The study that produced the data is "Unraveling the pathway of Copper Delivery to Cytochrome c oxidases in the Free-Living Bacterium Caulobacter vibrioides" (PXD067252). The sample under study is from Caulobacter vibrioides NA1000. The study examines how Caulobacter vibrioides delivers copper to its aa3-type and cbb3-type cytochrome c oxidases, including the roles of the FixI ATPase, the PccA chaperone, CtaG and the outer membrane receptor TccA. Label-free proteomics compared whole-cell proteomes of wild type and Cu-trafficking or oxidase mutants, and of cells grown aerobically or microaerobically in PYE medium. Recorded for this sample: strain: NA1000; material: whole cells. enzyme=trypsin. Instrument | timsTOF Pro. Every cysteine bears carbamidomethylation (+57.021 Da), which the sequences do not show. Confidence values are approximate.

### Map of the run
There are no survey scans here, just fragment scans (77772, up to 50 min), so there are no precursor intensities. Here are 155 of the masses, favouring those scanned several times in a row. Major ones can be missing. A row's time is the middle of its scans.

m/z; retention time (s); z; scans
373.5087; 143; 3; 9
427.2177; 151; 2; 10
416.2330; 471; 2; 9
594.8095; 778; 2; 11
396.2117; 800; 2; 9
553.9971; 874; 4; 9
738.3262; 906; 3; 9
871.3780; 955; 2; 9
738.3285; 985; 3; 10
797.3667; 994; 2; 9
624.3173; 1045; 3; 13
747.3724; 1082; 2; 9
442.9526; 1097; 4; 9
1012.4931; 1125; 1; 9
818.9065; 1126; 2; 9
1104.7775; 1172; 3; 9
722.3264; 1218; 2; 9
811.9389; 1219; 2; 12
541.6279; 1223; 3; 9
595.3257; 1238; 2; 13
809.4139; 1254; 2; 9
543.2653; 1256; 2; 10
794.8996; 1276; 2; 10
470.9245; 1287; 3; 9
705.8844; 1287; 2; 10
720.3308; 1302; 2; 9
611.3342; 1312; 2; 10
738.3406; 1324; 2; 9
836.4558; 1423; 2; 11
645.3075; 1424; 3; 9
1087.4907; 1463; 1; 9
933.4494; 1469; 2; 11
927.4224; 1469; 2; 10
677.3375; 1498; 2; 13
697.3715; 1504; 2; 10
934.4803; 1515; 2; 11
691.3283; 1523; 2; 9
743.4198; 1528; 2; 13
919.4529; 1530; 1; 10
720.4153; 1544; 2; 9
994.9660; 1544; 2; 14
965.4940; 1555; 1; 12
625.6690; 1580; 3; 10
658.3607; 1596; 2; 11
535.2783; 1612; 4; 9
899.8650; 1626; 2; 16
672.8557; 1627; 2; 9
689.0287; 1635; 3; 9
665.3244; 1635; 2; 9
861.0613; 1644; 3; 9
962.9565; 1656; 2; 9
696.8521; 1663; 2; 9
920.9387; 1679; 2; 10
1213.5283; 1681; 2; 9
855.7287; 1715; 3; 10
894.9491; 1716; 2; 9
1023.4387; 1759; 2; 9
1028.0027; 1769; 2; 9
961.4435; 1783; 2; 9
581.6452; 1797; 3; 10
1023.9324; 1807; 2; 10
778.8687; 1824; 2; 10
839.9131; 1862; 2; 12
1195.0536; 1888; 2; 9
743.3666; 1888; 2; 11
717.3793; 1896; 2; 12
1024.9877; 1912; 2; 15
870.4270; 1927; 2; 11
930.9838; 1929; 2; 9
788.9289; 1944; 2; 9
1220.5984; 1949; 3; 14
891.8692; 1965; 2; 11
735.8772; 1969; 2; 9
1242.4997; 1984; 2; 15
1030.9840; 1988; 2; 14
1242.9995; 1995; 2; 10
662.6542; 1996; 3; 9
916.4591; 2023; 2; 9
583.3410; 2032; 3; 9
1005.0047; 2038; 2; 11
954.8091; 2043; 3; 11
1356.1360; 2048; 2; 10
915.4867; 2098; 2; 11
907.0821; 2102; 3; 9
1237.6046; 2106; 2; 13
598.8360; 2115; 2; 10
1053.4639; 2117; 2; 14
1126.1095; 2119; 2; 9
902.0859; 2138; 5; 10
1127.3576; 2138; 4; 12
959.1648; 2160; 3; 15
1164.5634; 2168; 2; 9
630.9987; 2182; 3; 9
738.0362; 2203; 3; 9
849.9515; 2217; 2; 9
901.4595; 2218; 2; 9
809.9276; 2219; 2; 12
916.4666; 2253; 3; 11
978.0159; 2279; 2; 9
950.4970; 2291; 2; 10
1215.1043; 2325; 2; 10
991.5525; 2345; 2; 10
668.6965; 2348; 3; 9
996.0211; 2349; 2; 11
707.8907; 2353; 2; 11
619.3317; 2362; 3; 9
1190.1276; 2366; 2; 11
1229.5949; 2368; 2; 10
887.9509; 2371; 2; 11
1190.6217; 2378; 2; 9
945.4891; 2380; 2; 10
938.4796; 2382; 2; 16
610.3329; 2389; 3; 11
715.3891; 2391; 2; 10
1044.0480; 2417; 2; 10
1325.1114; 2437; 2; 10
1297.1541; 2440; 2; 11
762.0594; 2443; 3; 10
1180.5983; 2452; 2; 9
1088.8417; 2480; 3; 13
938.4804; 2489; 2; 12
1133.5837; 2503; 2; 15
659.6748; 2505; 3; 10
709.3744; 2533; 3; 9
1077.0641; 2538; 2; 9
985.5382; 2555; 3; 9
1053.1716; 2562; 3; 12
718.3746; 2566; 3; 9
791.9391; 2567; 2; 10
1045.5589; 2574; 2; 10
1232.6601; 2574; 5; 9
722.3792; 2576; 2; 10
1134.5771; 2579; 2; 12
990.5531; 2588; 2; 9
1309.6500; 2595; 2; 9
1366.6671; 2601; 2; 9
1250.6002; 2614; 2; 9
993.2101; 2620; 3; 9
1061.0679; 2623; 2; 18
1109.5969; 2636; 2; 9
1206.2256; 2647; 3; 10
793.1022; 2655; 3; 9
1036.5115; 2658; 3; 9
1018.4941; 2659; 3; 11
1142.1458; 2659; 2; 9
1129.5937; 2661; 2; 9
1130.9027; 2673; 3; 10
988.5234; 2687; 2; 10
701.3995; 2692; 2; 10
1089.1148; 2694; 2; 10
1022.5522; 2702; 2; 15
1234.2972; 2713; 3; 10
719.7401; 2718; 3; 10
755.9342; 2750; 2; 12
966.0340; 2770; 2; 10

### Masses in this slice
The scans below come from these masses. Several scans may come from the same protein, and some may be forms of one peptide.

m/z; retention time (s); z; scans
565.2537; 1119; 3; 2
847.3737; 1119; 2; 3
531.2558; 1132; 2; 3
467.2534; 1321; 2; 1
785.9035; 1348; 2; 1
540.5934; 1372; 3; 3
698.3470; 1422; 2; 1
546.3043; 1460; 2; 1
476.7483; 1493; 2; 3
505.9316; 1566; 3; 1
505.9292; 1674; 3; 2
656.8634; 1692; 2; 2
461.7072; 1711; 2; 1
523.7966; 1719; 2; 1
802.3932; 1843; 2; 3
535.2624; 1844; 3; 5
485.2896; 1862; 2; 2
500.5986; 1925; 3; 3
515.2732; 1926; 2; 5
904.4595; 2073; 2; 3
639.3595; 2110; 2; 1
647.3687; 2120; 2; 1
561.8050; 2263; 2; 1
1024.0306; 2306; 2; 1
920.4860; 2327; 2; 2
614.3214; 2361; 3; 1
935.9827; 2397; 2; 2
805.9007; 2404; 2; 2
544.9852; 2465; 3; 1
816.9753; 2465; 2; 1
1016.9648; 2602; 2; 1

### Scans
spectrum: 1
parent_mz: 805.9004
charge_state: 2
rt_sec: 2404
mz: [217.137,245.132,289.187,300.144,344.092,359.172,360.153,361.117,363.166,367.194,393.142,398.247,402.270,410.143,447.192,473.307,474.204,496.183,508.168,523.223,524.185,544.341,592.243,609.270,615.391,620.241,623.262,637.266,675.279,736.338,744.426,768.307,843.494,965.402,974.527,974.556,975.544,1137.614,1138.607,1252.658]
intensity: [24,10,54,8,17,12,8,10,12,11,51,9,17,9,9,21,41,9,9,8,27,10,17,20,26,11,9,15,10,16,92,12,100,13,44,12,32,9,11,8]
Best match: LMNDYMVEAAAIAAK
Estimated probability: 0.99
Close rivals: n/a
Source protein: Membrane-bound aldehyde dehydrogenase, large subunit (CCNA_02352, A0A0H3CA84)
Peaks accounted for:
217.137  a2+
245.132  b2+
289.187  y3+
359.172  b3+
361.117  internal MND
393.142  internal NDY
402.270  y4+
473.307  y5+
474.204  b4+
523.223  internal YMVE
524.185  internal MNDY
544.341  y6+
609.270  a5+
615.391  y7+
620.241  b5-NH3+
637.266  b5+
744.426  y8+
768.307  b6+
843.494  y9+
974.527  y10+
1137.614  y11+

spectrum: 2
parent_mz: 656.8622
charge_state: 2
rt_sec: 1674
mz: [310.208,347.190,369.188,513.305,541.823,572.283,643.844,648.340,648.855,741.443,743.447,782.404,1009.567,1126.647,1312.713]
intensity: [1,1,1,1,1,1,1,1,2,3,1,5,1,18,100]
Best match: ADTAGRPLVWAR
Estimated probability: 0.90
Close rivals: n/a
Source protein: MarR-family HTH transcriptional regulator / N-acyltransferase (CCNA_03989, A0A0H3J4B5)
Peaks accounted for:
513.305  y9++
572.283  b6+
648.340  parent-NH3++
741.443  y6+
782.404  b8+
1126.647  y10+
1312.713  parent+

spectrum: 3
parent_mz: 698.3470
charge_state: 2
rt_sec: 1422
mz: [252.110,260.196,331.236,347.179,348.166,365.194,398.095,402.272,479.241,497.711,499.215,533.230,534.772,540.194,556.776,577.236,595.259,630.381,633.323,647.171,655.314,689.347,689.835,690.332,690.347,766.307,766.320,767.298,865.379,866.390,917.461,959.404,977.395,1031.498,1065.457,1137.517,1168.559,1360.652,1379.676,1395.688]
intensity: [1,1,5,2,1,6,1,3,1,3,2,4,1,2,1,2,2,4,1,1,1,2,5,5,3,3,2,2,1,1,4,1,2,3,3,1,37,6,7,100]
Best match: NLHNDGDVEAALK
Estimated probability: 0.99
Close rivals: n/a
Source protein: Membrane-bound aldehyde dehydrogenase, large subunit (CCNA_02352, A0A0H3CA84)
Peaks accounted for:
260.196  y2+
331.236  y3+
347.179  b3-H2O+
348.166  b3-NH3+
365.194  b3+
402.272  y4+
479.241  b4+
497.711  b9++
533.230  b10++
577.236  b5-NH3+
630.381  y6+
689.347  parent-H2O++
689.835  parent-NH3++
690.332  parent-NH3++ isotope
766.307  b7+
865.379  b8+
917.461  y9+
977.395  b9-NH3+
1031.498  y10+
1065.457  b10+
1168.559  y11+
1395.688  parent+

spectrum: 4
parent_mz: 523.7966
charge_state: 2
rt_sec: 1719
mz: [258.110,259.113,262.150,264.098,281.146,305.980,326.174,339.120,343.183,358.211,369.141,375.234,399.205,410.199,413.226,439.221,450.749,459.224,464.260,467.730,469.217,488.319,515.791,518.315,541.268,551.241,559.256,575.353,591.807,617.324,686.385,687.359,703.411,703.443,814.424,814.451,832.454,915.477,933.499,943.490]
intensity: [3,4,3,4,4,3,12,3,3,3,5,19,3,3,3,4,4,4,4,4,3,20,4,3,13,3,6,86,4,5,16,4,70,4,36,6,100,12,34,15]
Best match: LTEQSLLSR
Estimated probability: 0.99
Close rivals: n/a
Source protein: MarR-family HTH transcriptional regulator / N-acyltransferase (CCNA_03989, A0A0H3J4B5)
Peaks accounted for:
258.110  internal EQ
262.150  y2+
326.174  b3-H2O+
358.211  y3-NH3+
375.234  y3+
488.319  y4+
575.353  y5+
686.385  y6-NH3+
703.411  y6+
832.454  y7+
933.499  y8+

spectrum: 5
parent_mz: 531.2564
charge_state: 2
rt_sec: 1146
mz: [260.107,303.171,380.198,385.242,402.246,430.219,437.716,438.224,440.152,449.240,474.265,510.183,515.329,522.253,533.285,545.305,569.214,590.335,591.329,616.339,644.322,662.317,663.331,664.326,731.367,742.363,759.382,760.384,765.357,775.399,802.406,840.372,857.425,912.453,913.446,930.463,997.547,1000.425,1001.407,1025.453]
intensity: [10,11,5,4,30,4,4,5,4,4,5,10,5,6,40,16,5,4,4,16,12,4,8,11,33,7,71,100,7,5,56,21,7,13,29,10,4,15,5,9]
Best match: MQADAAEVAR
Estimated probability: 0.99
Close rivals: n/a
Source protein: MarR-family HTH transcriptional regulator / N-acyltransferase (CCNA_03989, A0A0H3J4B5)
Peaks accounted for:
260.107  b2+
474.265  y4+
522.253  parent-H2O++
545.305  y5+
616.339  y6+
731.367  y7+
802.406  y8+
912.453  y9-H2O+
913.446  y9-NH3+
930.463  y9+

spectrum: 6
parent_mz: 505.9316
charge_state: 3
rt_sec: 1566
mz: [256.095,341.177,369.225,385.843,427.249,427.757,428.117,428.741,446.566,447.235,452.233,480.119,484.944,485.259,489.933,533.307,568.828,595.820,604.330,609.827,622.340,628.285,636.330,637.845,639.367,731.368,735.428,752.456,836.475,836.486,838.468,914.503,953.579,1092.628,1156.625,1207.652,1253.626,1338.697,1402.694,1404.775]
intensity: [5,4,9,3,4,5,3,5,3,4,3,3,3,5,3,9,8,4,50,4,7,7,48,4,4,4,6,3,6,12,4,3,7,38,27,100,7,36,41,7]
Best match: LMDM(+15.99)GVTINRPPR
Estimated probability: 0.99
Close rivals: n/a
Source protein: Lactoylglutathione lyase (CCNA_01375, A0A0H3C7Y0)
Peaks accounted for:
369.225  y3+
427.249  y7++
604.330  y11-CH4SO++
622.340  y5-NH3+
636.330  y11++
639.367  y5+
735.428  y6-NH3+
752.456  y6+
836.475  y7-NH3+
1092.628  y10-CH4SO+
1156.625  y10+
1207.652  y11-CH4SO+
1338.697  y12-CH4SO+
1402.694  y12+

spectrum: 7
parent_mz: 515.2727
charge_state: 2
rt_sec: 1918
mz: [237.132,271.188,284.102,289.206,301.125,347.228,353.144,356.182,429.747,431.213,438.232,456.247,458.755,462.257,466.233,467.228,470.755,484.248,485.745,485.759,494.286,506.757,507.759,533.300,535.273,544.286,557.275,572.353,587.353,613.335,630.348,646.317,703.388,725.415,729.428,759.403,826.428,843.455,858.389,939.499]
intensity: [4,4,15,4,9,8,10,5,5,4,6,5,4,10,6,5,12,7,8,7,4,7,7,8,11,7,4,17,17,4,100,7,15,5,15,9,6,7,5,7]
Best match: WNVPADSLK
Estimated probability: 0.99
Close rivals: n/a
Source protein: Membrane-bound aldehyde dehydrogenase, large subunit (CCNA_02352, A0A0H3CA84)
Peaks accounted for:
284.102  b2-NH3+
301.125  b2+
347.228  y3+
462.257  y4+
506.757  parent-NH3++
533.300  y5+
630.348  y6+
729.428  y7+
826.428  y8-NH3+
843.455  y8+

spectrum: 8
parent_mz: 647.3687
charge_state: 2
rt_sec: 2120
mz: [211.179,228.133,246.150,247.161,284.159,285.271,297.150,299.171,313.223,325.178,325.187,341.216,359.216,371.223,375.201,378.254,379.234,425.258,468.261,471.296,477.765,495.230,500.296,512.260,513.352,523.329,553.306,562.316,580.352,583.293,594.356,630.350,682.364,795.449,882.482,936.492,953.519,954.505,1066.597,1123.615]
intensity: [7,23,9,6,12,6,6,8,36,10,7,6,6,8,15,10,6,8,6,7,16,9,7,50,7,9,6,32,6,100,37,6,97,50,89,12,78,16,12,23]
Best match: GLGIASIVAHEAR
Estimated probability: 0.99
Close rivals: n/a
Source protein: Protein NO VEIN C-terminal domain-containing protein (CCNA_01081, A0A0H3C6F8)
Peaks accounted for:
228.133  b3+
313.223  a4+
341.216  b4+
375.201  y3+
468.261  y9-H2O++
495.230  y4-NH3+
512.260  y4+
553.306  y11-H2O++
562.316  y11++
583.293  y5+
594.356  b7-H2O+
682.364  y6+
795.449  y7+
882.482  y8+
936.492  y9-NH3+
953.519  y9+
1066.597  y10+
1123.615  y11+

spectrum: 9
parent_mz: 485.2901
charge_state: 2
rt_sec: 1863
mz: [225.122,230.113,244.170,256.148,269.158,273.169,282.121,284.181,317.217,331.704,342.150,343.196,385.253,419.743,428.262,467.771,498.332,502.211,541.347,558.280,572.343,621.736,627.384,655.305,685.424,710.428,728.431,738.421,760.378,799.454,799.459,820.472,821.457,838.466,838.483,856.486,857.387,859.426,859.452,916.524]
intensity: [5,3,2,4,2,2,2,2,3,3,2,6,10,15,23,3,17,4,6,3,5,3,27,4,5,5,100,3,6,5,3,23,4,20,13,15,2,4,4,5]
Best match: IQTELLPR
Estimated probability: 0.99
Close rivals: n/a
Source protein: MarR-family HTH transcriptional regulator / N-acyltransferase (CCNA_03989, A0A0H3J4B5)
Peaks accounted for:
225.122  b2-NH3+
230.113  internal QT
343.196  b3+
385.253  y3+
419.743  y7-H2O++
498.332  y4+
627.384  y5+
710.428  y6-H2O+
728.431  y6+
838.483  y7-H2O+
856.486  y7+

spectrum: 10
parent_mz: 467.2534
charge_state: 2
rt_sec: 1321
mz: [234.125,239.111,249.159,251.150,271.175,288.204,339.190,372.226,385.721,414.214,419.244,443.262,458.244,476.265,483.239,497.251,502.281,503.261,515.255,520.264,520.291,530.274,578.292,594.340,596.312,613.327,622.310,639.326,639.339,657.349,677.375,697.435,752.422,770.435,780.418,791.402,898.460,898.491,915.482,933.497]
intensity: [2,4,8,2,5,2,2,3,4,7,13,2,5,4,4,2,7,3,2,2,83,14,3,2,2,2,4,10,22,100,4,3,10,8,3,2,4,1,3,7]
Best match: YLHTMIR
Estimated probability: 0.99
Close rivals: n/a
Source protein: Lactoylglutathione lyase (CCNA_01375, A0A0H3C7Y0)
Peaks accounted for:
249.159  a2+
251.150  internal LH
271.175  y2-NH3+
288.204  y2+
385.721  y6++
414.214  b3+
419.244  y3+
458.244  parent-H2O++
483.239  internal LHTM
497.251  b4-H2O+
502.281  y4-H2O+
503.261  y4-NH3+
520.291  y4+
639.339  y5-H2O+
657.349  y5+
752.422  y6-H2O+
770.435  y6+
933.497  parent+

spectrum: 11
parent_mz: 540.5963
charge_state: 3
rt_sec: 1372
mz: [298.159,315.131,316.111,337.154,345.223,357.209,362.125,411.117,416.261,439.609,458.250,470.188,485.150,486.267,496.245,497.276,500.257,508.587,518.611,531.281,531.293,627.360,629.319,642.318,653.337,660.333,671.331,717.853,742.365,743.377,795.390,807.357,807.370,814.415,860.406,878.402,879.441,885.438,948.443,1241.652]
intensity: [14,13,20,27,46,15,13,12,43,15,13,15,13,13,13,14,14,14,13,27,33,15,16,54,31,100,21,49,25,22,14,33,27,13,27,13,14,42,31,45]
Best match: GGAEDKIAAM(+15.99)EDAGIR
Estimated probability: 0.99
Close rivals: n/a
Source protein: Succinate--CoA ligase [ADP-forming] subunit alpha (sucD, A0A0H3C3C4)
Peaks accounted for:
315.131  b4+
345.223  y3+
416.261  y4+
531.293  y5+
642.318  y6-H2O+
653.337  y12++
660.333  y6+
671.331  b7+
717.853  y13++
742.365  b8+
795.390  b9-H2O+
807.370  y7+
860.406  y8-H2O+
878.402  y8+
1241.652  y12-CH4SO+

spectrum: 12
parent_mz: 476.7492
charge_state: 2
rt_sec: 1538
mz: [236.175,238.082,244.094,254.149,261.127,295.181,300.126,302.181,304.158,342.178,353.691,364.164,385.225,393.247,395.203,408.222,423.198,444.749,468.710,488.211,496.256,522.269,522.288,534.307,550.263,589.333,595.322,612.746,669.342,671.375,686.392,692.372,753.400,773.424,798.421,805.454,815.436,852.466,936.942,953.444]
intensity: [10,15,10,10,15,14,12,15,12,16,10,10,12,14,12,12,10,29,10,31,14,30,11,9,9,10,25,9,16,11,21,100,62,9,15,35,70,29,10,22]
Best match: M(+15.99)LGNQVFK
Estimated probability: 0.90
Close rivals: n/a
Source protein: Beta-ketoacyl-[acyl-carrier-protein] synthase III (fabH, Q9A8I4)
Peaks accounted for:
254.149  b3-CH4SO+
261.127  b2+
342.178  internal NQV
393.247  y3+
444.749  parent-CH4SO++
595.322  b6-CH4SO+
692.372  y6+
805.454  y7+

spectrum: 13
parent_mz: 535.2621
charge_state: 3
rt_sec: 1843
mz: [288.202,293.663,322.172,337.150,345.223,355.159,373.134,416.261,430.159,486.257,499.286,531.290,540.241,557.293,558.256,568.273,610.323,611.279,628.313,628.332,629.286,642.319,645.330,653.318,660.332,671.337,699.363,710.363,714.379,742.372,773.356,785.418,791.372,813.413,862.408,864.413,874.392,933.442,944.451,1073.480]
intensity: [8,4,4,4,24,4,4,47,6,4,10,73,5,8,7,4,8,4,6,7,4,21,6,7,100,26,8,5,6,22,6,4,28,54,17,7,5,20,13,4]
Against scan 11, the neutral mass is about 16.00 Da lighter. The peaks in common include scan 11's b7+, b8+, y3+, y4+, y5+ and y6+. Shifted by that mass, divided by the ion's charge: scan 11's y7+ to 791.372, y8+ to 862.408, y12++ to 645.330.
Best match: GGAEDKIAAMEDAGIR
Estimated probability: 0.99
Close rivals: n/a
Source protein: Succinate--CoA ligase [ADP-forming] subunit alpha (sucD, A0A0H3C3C4)
Peaks accounted for:
288.202  y2+
345.223  y3+
373.134  internal GAED
416.261  y4+
430.159  b5+
486.257  internal EDKI
531.290  y5+
540.241  b6-H2O+
558.256  b6+
642.319  y6-H2O+
645.330  y12++
653.318  b7-H2O+
660.332  y6+
671.337  b7+
714.379  a8+
742.372  b8+
773.356  y7-H2O+
785.418  a9+
791.372  y7+
813.413  b9+
862.408  y8+
933.442  y9+
944.451  b10+
1073.480  b11+

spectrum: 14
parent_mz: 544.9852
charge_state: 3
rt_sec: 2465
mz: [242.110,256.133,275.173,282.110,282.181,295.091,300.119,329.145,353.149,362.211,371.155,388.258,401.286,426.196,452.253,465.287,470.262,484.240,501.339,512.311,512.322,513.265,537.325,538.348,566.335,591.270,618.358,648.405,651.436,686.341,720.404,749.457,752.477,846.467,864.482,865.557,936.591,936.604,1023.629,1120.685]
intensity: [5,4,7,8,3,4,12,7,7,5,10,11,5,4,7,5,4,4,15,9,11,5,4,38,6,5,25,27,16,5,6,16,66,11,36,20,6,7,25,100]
Best match: ALNVDPSAITIHLIR
Estimated probability: 0.99
Close rivals: n/a
Source protein: Membrane-bound aldehyde dehydrogenase, large subunit (CCNA_02352, A0A0H3CA84)
Peaks accounted for:
282.110  internal DPS-H2O
300.119  internal DPS
329.145  internal NVD
371.155  internal DPSA
401.286  y3+
426.196  internal NVDP
470.262  internal PSAIT
512.322  y9++
513.265  b5+
538.348  y4+
618.358  y11++
651.436  y5+
752.477  y6+
865.557  y7+
936.604  y8+
1023.629  y9+
1120.685  y10+

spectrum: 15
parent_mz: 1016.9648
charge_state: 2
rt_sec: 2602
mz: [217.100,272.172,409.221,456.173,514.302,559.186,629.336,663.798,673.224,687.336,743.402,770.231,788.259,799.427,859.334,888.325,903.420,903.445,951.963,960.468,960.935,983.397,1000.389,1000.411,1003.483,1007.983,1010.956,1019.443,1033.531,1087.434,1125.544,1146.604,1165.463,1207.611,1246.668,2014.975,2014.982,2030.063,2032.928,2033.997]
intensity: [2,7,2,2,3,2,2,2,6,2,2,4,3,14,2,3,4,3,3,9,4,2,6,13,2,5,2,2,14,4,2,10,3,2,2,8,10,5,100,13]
Best match: GGDPEGCDVISFGLDEIPR
Estimated probability: 0.99
Close rivals: n/a
Source protein: Protein NO VEIN C-terminal domain-containing protein (CCNA_01081, A0A0H3C6F8)
Peaks accounted for:
272.172  y2+
456.173  b5+
514.302  y4+
559.186  internal PEGCD
629.336  y5+
673.224  b7+
770.231  b8-H2O+
788.259  b8+
799.427  y7+
1000.411  b10+
1033.531  y9+
1087.434  b11+
1146.604  y10+
2032.928  parent+

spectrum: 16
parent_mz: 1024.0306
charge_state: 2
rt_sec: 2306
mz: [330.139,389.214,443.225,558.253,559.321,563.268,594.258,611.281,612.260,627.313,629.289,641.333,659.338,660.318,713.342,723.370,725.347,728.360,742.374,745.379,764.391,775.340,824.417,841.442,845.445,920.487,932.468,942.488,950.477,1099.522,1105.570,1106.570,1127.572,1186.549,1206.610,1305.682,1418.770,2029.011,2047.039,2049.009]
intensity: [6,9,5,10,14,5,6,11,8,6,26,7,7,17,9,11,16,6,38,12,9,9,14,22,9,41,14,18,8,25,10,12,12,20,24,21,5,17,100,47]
Best match: SQNLDAIVTGQPTYGIDVR
Estimated probability: 0.99
Close rivals: n/a
Source protein: Membrane-bound aldehyde dehydrogenase, large subunit (CCNA_02352, A0A0H3CA84)
Peaks accounted for:
330.139  b3+
389.214  y3+
443.225  b4+
558.253  b5+
559.321  y5+
611.281  b6-H2O+
612.260  b6-NH3+
629.289  b6+
725.347  b7-NH3+
742.374  b7+
824.417  b8-NH3+
841.442  b8+
920.487  y8+
942.488  b9+
1105.570  y10+
1106.570  y10+ isotope
1127.572  b11+
1206.610  y11+
1305.682  y12+
1418.770  y13+
2047.039  parent+
Probable co-eluting peptide: FVTESLSVSPQVDPADMAR (2+, m/z 1025.00): y6+ 660.318, y7+ 775.340, y10+ 1099.522, y11+ 1186.549

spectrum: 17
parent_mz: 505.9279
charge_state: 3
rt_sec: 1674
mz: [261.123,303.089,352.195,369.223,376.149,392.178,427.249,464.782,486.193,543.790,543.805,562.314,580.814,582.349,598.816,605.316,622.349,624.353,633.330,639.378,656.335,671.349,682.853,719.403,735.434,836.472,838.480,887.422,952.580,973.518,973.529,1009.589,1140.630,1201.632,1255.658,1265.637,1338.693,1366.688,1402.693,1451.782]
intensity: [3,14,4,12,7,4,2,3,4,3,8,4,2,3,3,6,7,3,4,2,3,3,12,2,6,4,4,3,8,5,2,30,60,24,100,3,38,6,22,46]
Same precursor as scan 6, but 2 min later. A modification may sit on another residue here, which would move the fragments between the two sites. Recurring here: that scan's y3+, y5+, y7++ and y12+.
Best match: LM(+15.99)DMGVTINRPPR
Estimated probability: 0.99
Close rivals: n/a
Source protein: Lactoylglutathione lyase (CCNA_01375, A0A0H3C7Y0)
Peaks accounted for:
261.123  b2+
352.195  y3-NH3+
369.223  y3+
376.149  b3+
427.249  y7++
562.314  y10-NH3++
622.349  y5-NH3+
639.378  y5+
671.349  b12++
735.434  y6-NH3+
836.472  y7-NH3+
952.580  y8+
1009.589  y9+
1140.630  y10+
1255.658  y11+
1338.693  y12-CH4SO+
1402.693  y12+

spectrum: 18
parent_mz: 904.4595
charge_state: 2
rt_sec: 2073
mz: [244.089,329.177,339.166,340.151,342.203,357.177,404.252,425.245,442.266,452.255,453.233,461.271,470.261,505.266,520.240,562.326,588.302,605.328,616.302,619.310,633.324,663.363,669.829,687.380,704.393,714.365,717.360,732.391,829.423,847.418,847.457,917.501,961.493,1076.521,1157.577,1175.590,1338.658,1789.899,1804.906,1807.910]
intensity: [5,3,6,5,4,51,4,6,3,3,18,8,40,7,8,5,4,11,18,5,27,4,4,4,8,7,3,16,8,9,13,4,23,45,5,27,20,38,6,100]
Best match: QDLLYVDGGPSTTGTVGK
Estimated probability: 0.99
Close rivals: n/a
Source protein: Beta-ketoacyl-[acyl-carrier-protein] synthase III (fabH, Q9A8I4)
Peaks accounted for:
244.089  b2+
339.166  b3-H2O+
340.151  b3-NH3+
342.203  internal DLL
357.177  b3+
404.252  y4+
442.266  a4+
452.255  b4-H2O+
453.233  b4-NH3+
461.271  y5+
470.261  b4+
505.266  internal DLLY
588.302  y13++
605.328  a5+
616.302  b5-NH3+
633.324  b5+
663.363  y7+
669.829  y14++
704.393  a6+
717.360  y15-H2O++
732.391  b6+
847.418  b7+
847.457  y9+
961.493  y11+
1076.521  y12+
1157.577  y13-H2O+
1175.590  y13+
1338.658  y14+
1807.910  parent+

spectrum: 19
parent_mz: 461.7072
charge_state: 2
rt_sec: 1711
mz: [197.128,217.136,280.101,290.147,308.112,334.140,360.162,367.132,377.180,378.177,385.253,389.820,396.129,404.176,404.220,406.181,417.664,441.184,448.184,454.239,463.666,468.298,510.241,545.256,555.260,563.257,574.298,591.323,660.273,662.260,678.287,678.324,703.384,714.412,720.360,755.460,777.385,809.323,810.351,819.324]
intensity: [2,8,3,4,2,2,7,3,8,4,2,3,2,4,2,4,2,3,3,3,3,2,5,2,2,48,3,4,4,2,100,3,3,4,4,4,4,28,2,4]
Best match: LMDWSDR
Estimated probability: 0.99
Close rivals: n/a
Source protein: Beta-ketoacyl-[acyl-carrier-protein] synthase III (fabH, Q9A8I4)
Peaks accounted for:
217.136  a2+
290.147  y2+
360.162  b3+
377.180  y3+
545.256  y4-H2O+
563.257  y4+
660.273  y5-H2O+
678.287  y5+
809.323  y6+

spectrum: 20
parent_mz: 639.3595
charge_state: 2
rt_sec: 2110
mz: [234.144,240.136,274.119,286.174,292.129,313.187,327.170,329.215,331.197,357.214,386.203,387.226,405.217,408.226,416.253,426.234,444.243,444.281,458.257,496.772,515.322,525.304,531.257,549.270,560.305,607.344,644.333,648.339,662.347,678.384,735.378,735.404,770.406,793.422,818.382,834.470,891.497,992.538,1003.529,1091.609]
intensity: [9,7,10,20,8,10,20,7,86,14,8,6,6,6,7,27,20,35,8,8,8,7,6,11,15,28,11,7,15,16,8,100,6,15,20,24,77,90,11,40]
Best match: SVVTGVGAYLPSK
Estimated probability: 0.99
Close rivals: n/a
Source protein: Beta-ketoacyl-[acyl-carrier-protein] synthase III (fabH, Q9A8I4)
Peaks accounted for:
234.144  y2+
286.174  b3+
292.129  internal GAY
313.187  y3-H2O+
331.197  y3+
357.214  internal VVTG
387.226  b4+
416.253  a5+
426.234  b5-H2O+
444.243  b5+
444.281  y4+
496.772  y10++
525.304  b6-H2O+
607.344  y5+
678.384  y6+
735.404  y7+
834.470  y8+
891.497  y9+
992.538  y10+
1091.609  y11+

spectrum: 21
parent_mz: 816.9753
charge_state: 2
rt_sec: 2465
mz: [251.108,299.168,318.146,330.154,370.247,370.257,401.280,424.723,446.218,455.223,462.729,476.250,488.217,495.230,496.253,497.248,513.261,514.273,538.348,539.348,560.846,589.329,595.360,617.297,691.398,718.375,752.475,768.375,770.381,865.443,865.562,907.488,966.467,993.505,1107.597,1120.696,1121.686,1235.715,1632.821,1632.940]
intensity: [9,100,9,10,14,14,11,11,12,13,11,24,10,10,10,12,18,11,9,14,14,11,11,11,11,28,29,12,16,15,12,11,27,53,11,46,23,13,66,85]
The same neutral mass as scan 14, at another charge and at about the same time. Shared peaks include that scan's b5+, y3+, y4+, y6+, y7+ and y10+.
Best match: ALNVDPSAITIHLIR
Estimated probability: 0.99
Close rivals: n/a
Source protein: Membrane-bound aldehyde dehydrogenase, large subunit (CCNA_02352, A0A0H3CA84)
Peaks accounted for:
299.168  b3+
401.280  y3+
513.261  b5+
538.348  y4+
560.846  y10++
752.475  y6+
768.375  b8+
865.562  y7+
1120.696  y10+
1235.715  y11+
1632.940  parent+

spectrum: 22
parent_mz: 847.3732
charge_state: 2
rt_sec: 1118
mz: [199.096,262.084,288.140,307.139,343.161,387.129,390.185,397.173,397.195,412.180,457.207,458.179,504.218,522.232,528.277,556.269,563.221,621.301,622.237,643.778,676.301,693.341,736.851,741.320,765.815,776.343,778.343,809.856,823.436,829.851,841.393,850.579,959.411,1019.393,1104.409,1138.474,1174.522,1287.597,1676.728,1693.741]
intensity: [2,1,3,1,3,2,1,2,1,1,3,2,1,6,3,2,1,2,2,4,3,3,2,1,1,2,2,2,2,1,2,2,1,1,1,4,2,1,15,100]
Best match: AAAENVHCYGVNTCK
Estimated probability: 0.99
Close rivals: n/a
Source protein: Silver efflux pump (CCNA_03001, A0A0H3CDN1)
Peaks accounted for:
307.139  y2+
343.161  b4+
390.185  y3-H2O+
457.207  b5+
504.218  y4-H2O+
522.232  y4+
528.277  a6+
556.269  b6+
621.301  y5+
643.778  b12++
676.301  y11++
693.341  b7+
765.815  b14-NH3++
776.343  y13++
841.393  y7+
1138.474  y9+
1693.741  parent+

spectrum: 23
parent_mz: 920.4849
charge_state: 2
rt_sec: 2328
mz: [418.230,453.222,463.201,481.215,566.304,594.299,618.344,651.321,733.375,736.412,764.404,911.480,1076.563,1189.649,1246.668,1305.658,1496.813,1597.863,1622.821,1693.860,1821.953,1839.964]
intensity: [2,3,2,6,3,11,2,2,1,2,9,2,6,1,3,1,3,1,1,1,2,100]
Best match: GGQTHIGLPVFDTVAEAK
Estimated probability: 0.99
Close rivals: n/a
Source protein: Succinate--CoA ligase [ADP-forming] subunit alpha (sucD, A0A0H3C3C4)
Peaks accounted for:
418.230  y4+
453.222  a5+
463.201  b5-H2O+
481.215  b5+
566.304  a6+
594.299  b6+
618.344  y6+
651.321  b7+
733.375  y7+
736.412  a8+
764.404  b8+
911.480  parent-H2O++
1076.563  y10+
1189.649  y11+
1246.668  y12+
1305.658  b13-H2O+
1496.813  y14+
1597.863  y15+
1622.821  b16+
1693.860  b17+
1839.964  parent+

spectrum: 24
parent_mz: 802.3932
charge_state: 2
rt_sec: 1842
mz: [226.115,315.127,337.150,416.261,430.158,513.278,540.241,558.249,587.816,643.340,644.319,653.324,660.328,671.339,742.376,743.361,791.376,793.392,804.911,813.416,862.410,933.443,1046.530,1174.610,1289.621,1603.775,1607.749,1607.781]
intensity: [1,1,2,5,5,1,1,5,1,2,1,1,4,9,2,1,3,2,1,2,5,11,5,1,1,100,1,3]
Same neutral mass as scan 13, in a different charge state and at about the same time. The peaks in common include scan 13's b7+, b8+, b9+, y4+, y6+, y7+, y8+ and y9+.
Best match: GGAEDKIAAMEDAGIR
Estimated probability: 0.99
Close rivals: n/a
Source protein: Succinate--CoA ligase [ADP-forming] subunit alpha (sucD, A0A0H3C3C4)
Peaks accounted for:
315.127  b4+
416.261  y4+
430.158  b5+
513.278  y5-H2O+
540.241  b6-H2O+
558.249  b6+
587.816  y11++
643.340  a7+
653.324  b7-H2O+
660.328  y6+
671.339  b7+
742.376  b8+
791.376  y7+
793.392  parent-H2O++
813.416  b9+
862.410  y8+
933.443  y9+
1046.530  y10+
1174.610  y11+
1603.775  parent+

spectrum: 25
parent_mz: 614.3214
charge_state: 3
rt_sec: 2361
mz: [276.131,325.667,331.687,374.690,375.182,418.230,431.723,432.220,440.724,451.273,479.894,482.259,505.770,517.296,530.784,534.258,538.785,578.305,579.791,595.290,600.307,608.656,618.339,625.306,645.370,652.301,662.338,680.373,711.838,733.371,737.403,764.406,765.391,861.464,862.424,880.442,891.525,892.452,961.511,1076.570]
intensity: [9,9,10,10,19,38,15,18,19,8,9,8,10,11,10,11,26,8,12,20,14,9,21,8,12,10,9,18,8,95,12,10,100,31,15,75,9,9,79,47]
Against scan 23, this peptide measures about 0.99 Da heavier. The peaks in common include scan 23's y4+, y6+, y7+ and y10+. Shifted by that mass: scan 23's b6+ to 595.290, b7+ to 652.301, b8+ to 765.391.
Best match: GGQ(+0.98)THIGLPVFDTVAEAK
Estimated probability: 0.90
Close rivals: n/a
Source protein: Succinate--CoA ligase [ADP-forming] subunit alpha (sucD, A0A0H3C3C4)
Peaks accounted for:
374.690  b8-NH3++
418.230  y4+
431.723  b9++
440.724  y8++
517.296  y5+
538.785  y10++
595.290  b6+
618.339  y6+
652.301  b7+
680.373  y13++
733.371  y7+
765.391  b8+
862.424  b9+
880.442  y8+
892.452  y17++
961.511  b10+
1076.570  y10+

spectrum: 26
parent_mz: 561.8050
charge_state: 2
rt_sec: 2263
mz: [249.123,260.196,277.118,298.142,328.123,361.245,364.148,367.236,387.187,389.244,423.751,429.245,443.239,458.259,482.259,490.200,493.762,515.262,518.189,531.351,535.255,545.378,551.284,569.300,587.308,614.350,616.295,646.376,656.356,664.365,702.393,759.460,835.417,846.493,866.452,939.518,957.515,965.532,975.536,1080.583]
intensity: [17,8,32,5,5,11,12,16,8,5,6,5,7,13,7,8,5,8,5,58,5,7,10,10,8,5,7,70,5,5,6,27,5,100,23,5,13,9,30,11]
Best match: FESLDGLTLK
Estimated probability: 0.99
Close rivals: n/a
Source protein: NAD(FAD)-utilizing dehydrogenase (CCNA_00674, A0A0H3C4C5)
Peaks accounted for:
249.123  a2+
260.196  y2+
277.118  b2+
361.245  y3+
364.148  b3+
387.187  internal DGLT
423.751  y8++
531.351  y5+
646.376  y6+
759.460  y7+
846.493  y8+
957.515  y9-H2O+
975.536  y9+

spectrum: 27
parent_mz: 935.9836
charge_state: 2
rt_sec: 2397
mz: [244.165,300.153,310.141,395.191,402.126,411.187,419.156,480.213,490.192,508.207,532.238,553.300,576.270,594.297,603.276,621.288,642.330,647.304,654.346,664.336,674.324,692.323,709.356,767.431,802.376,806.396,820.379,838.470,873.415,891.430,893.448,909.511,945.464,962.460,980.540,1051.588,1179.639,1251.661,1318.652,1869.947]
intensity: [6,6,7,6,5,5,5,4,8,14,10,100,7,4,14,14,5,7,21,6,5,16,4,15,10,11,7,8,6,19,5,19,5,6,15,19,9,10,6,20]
Best match: ASYGELAQAAAALTPPDPK
Estimated probability: 0.99
Close rivals: n/a
Source protein: Membrane-bound aldehyde dehydrogenase, large subunit (CCNA_02352, A0A0H3CA84)
Peaks accounted for:
244.165  y2+
310.141  internal PPD
411.187  internal TPPD
480.213  a5+
490.192  b5-H2O+
508.207  b5+
553.300  y5+
603.276  b6-H2O+
621.288  b6+
654.346  y6+
664.336  a7+
674.324  b7-H2O+
692.323  b7+
767.431  y7+
802.376  b8-H2O+
820.379  b8+
838.470  y8+
873.415  b9-H2O+
891.430  b9+
909.511  y9+
962.460  b10+
980.540  y10+
1051.588  y11+
1179.639  y12+
1318.652  b14+

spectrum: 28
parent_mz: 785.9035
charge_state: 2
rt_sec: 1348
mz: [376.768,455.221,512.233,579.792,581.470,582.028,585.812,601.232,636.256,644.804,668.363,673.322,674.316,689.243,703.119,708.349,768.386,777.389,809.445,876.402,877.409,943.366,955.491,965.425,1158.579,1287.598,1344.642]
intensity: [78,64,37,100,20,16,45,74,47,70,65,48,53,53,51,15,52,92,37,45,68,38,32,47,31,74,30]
Best match: LLGEPGKGDSFHTGR
Estimated probability: 0.90
Close rivals: n/a
Source protein: Membrane-bound aldehyde dehydrogenase, large subunit (CCNA_02352, A0A0H3CA84)
Peaks accounted for:
579.792  y11++
777.389  parent-NH3++
876.402  y8+
1158.579  y11+
1344.642  y13+

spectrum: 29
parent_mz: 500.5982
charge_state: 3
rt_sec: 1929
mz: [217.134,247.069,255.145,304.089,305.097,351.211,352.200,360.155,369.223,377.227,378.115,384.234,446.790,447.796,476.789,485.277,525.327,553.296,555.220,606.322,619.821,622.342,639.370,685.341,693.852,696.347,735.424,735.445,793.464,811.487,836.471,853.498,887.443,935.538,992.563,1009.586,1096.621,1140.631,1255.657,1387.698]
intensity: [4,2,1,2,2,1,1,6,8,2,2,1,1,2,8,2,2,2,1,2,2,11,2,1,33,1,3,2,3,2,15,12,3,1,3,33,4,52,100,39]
Relative to scan 17, this peptide measures about 15.99 Da lighter. Shared peaks include that scan's y3+, y5+, y9+, y10+ and y11+. Moved by the same mass: scan 17's b3+ to 360.155.
Best match: LMDMGVTINRPPR
Estimated probability: 0.99
Close rivals: n/a
Source protein: Lactoylglutathione lyase (CCNA_01375, A0A0H3C7Y0)
Peaks accounted for:
217.134  a2+
255.145  y2-NH3+
351.211  y3-H2O+
352.200  y3-NH3+
360.155  b3+
369.223  y3+
378.115  internal MDM
384.234  internal INR
476.789  y8++
525.327  y4+
619.821  y11-NH3++
622.342  y5-NH3+
639.370  y5+
685.341  y12-NH3++
693.852  y12++
735.424  y6-NH3+
836.471  y7-NH3+
853.498  y7+
935.538  y8-NH3+
992.563  y9-NH3+
1009.586  y9+
1140.631  y10+
1255.657  y11+

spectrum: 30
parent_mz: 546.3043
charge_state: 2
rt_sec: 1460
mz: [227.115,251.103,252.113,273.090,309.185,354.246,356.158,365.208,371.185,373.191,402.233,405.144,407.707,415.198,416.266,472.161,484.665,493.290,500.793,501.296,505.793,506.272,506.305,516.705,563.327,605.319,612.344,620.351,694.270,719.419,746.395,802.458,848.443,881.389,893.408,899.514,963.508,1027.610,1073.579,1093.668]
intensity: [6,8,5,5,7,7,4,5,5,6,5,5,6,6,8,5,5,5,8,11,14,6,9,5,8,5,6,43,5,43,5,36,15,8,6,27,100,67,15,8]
Best match: KPM(+15.99)VGFIAGR
Estimated probability: 0.99
Close rivals: n/a
Source protein: Succinate--CoA ligase [ADP-forming] subunit alpha (sucD, A0A0H3C3C4)
Peaks accounted for:
373.191  b3+
416.266  y4+
563.327  y5+
620.351  y6+
719.419  y7+
802.458  y8-CH4SO+
899.514  y9-CH4SO+
963.508  y9+

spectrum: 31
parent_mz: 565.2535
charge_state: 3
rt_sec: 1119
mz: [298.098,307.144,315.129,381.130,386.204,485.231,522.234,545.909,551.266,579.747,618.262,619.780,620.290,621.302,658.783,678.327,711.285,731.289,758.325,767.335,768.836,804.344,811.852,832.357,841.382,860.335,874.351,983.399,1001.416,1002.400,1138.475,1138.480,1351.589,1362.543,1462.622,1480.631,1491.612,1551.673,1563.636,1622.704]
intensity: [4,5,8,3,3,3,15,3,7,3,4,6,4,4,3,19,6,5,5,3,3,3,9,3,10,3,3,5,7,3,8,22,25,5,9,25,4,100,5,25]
The same neutral mass as scan 22, at another charge and at about the same time. Shared peaks include that scan's y2+, y4+, y5+, y7+ and y9+.
Best match: AAAENVHCYGVNTCK
Estimated probability: 0.99
Close rivals: n/a
Source protein: Silver efflux pump (CCNA_03001, A0A0H3CDN1)
Peaks accounted for:
298.098  internal HC
307.144  y2+
315.129  internal AEN
522.234  y4+
621.302  y5+
678.327  y6+
767.335  y13-H2O++
811.852  y14++
841.382  y7+
983.399  y8-H2O+
1001.416  y8+
1138.475  y9+
1351.589  y11+
1462.622  y12-H2O+
1480.631  y12+
1551.673  y13+
1622.704  y14+

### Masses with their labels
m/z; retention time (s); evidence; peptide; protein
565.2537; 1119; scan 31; AAAENVHCYGVNTCK; Silver efflux pump (A0A0H3CDN1)
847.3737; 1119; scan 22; AAAENVHCYGVNTCK; Silver efflux pump (A0A0H3CDN1)
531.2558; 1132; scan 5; MQADAAEVAR; MarR-family HTH transcriptional regulator / N-acyltransferase (A0A0H3J4B5)
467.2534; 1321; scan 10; YLHTMIR; Lactoylglutathione lyase (A0A0H3C7Y0)
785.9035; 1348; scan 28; LLGEPGKGDSFHTGR; Membrane-bound aldehyde dehydrogenase, large subunit (A0A0H3CA84)
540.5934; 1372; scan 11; GGAEDKIAAM(+15.99)EDAGIR; sucD
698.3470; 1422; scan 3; NLHNDGDVEAALK; Membrane-bound aldehyde dehydrogenase, large subunit (A0A0H3CA84)
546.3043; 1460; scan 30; KPM(+15.99)VGFIAGR; sucD
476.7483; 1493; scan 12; M(+15.99)LGNQVFK; fabH
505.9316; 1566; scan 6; LMDM(+15.99)GVTINRPPR; Lactoylglutathione lyase (A0A0H3C7Y0)
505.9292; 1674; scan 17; LM(+15.99)DMGVTINRPPR; Lactoylglutathione lyase (A0A0H3C7Y0)
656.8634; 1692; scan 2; ADTAGRPLVWAR; MarR-family HTH transcriptional regulator / N-acyltransferase (A0A0H3J4B5)
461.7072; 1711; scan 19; LMDWSDR; fabH
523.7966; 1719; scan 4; LTEQSLLSR; MarR-family HTH transcriptional regulator / N-acyltransferase (A0A0H3J4B5)
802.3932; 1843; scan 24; GGAEDKIAAMEDAGIR; sucD
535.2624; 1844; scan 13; GGAEDKIAAMEDAGIR; sucD
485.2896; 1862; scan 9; IQTELLPR; MarR-family HTH transcriptional regulator / N-acyltransferase (A0A0H3J4B5)
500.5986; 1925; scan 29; LMDMGVTINRPPR; Lactoylglutathione lyase (A0A0H3C7Y0)
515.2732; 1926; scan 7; WNVPADSLK; Membrane-bound aldehyde dehydrogenase, large subunit (A0A0H3CA84)
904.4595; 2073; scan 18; QDLLYVDGGPSTTGTVGK; fabH
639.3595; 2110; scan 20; SVVTGVGAYLPSK; fabH
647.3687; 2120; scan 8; GLGIASIVAHEAR; Protein NO VEIN C-terminal domain-containing protein (A0A0H3C6F8)
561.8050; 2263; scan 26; FESLDGLTLK; NAD(FAD)-utilizing dehydrogenase (A0A0H3C4C5)
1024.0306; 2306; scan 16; SQNLDAIVTGQPTYGIDVR; Membrane-bound aldehyde dehydrogenase, large subunit (A0A0H3CA84)
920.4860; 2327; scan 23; GGQTHIGLPVFDTVAEAK; sucD
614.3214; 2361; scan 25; GGQ(+0.98)THIGLPVFDTVAEAK; sucD
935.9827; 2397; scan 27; ASYGELAQAAAALTPPDPK; Membrane-bound aldehyde dehydrogenase, large subunit (A0A0H3CA84)
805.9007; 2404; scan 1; LMNDYMVEAAAIAAK; Membrane-bound aldehyde dehydrogenase, large subunit (A0A0H3CA84)
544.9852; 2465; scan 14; ALNVDPSAITIHLIR; Membrane-bound aldehyde dehydrogenase, large subunit (A0A0H3CA84)
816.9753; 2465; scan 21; ALNVDPSAITIHLIR; Membrane-bound aldehyde dehydrogenase, large subunit (A0A0H3CA84)
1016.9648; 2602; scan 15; GGDPEGCDVISFGLDEIPR; Protein NO VEIN C-terminal domain-containing protein (A0A0H3C6F8)

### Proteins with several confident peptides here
- Scans 1, 3, 7, 14, 16, 21, 27 and 28: 7 peptides of Membrane-bound aldehyde dehydrogenase, large subunit (CCNA_02352, A0A0H3CA84). These scans cover residues 136-144, 159-177, 196-214, 315-327, 380-394, 403-417 and 546-560 of its 724 residues.
- Scans 2, 4, 5 and 9: 4 peptides of MarR-family HTH transcriptional regulator / N-acyltransferase (CCNA_03989, A0A0H3J4B5). These scans cover residues 25-34, 113-120 and 147-167 of its 319 residues.
- Scans 6, 10, 17 and 29: 2 peptides of Lactoylglutathione lyase (CCNA_01375, A0A0H3C7Y0). These scans cover residues 3-9 and 95-107 of its 145 residues.
- Scans 8 and 15: 2 peptides of Protein NO VEIN C-terminal domain-containing protein (CCNA_01081, A0A0H3C6F8). These scans cover residues 156-168 and 187-205 of its 259 residues.
- Scans 11, 13, 23, 24, 25 and 30: 3 peptides of Succinate--CoA ligase [ADP-forming] subunit alpha (sucD, A0A0H3C3C4). These scans cover residues 44-61, 232-241 and 261-276 of its 294 residues.
- Scans 12, 18, 19 and 20: 4 peptides of Beta-ketoacyl-[acyl-carrier-protein] synthase III (fabH, Q9A8I4). These scans cover residues 3-15, 145-151, 192-209 and 212-219 of its 322 residues.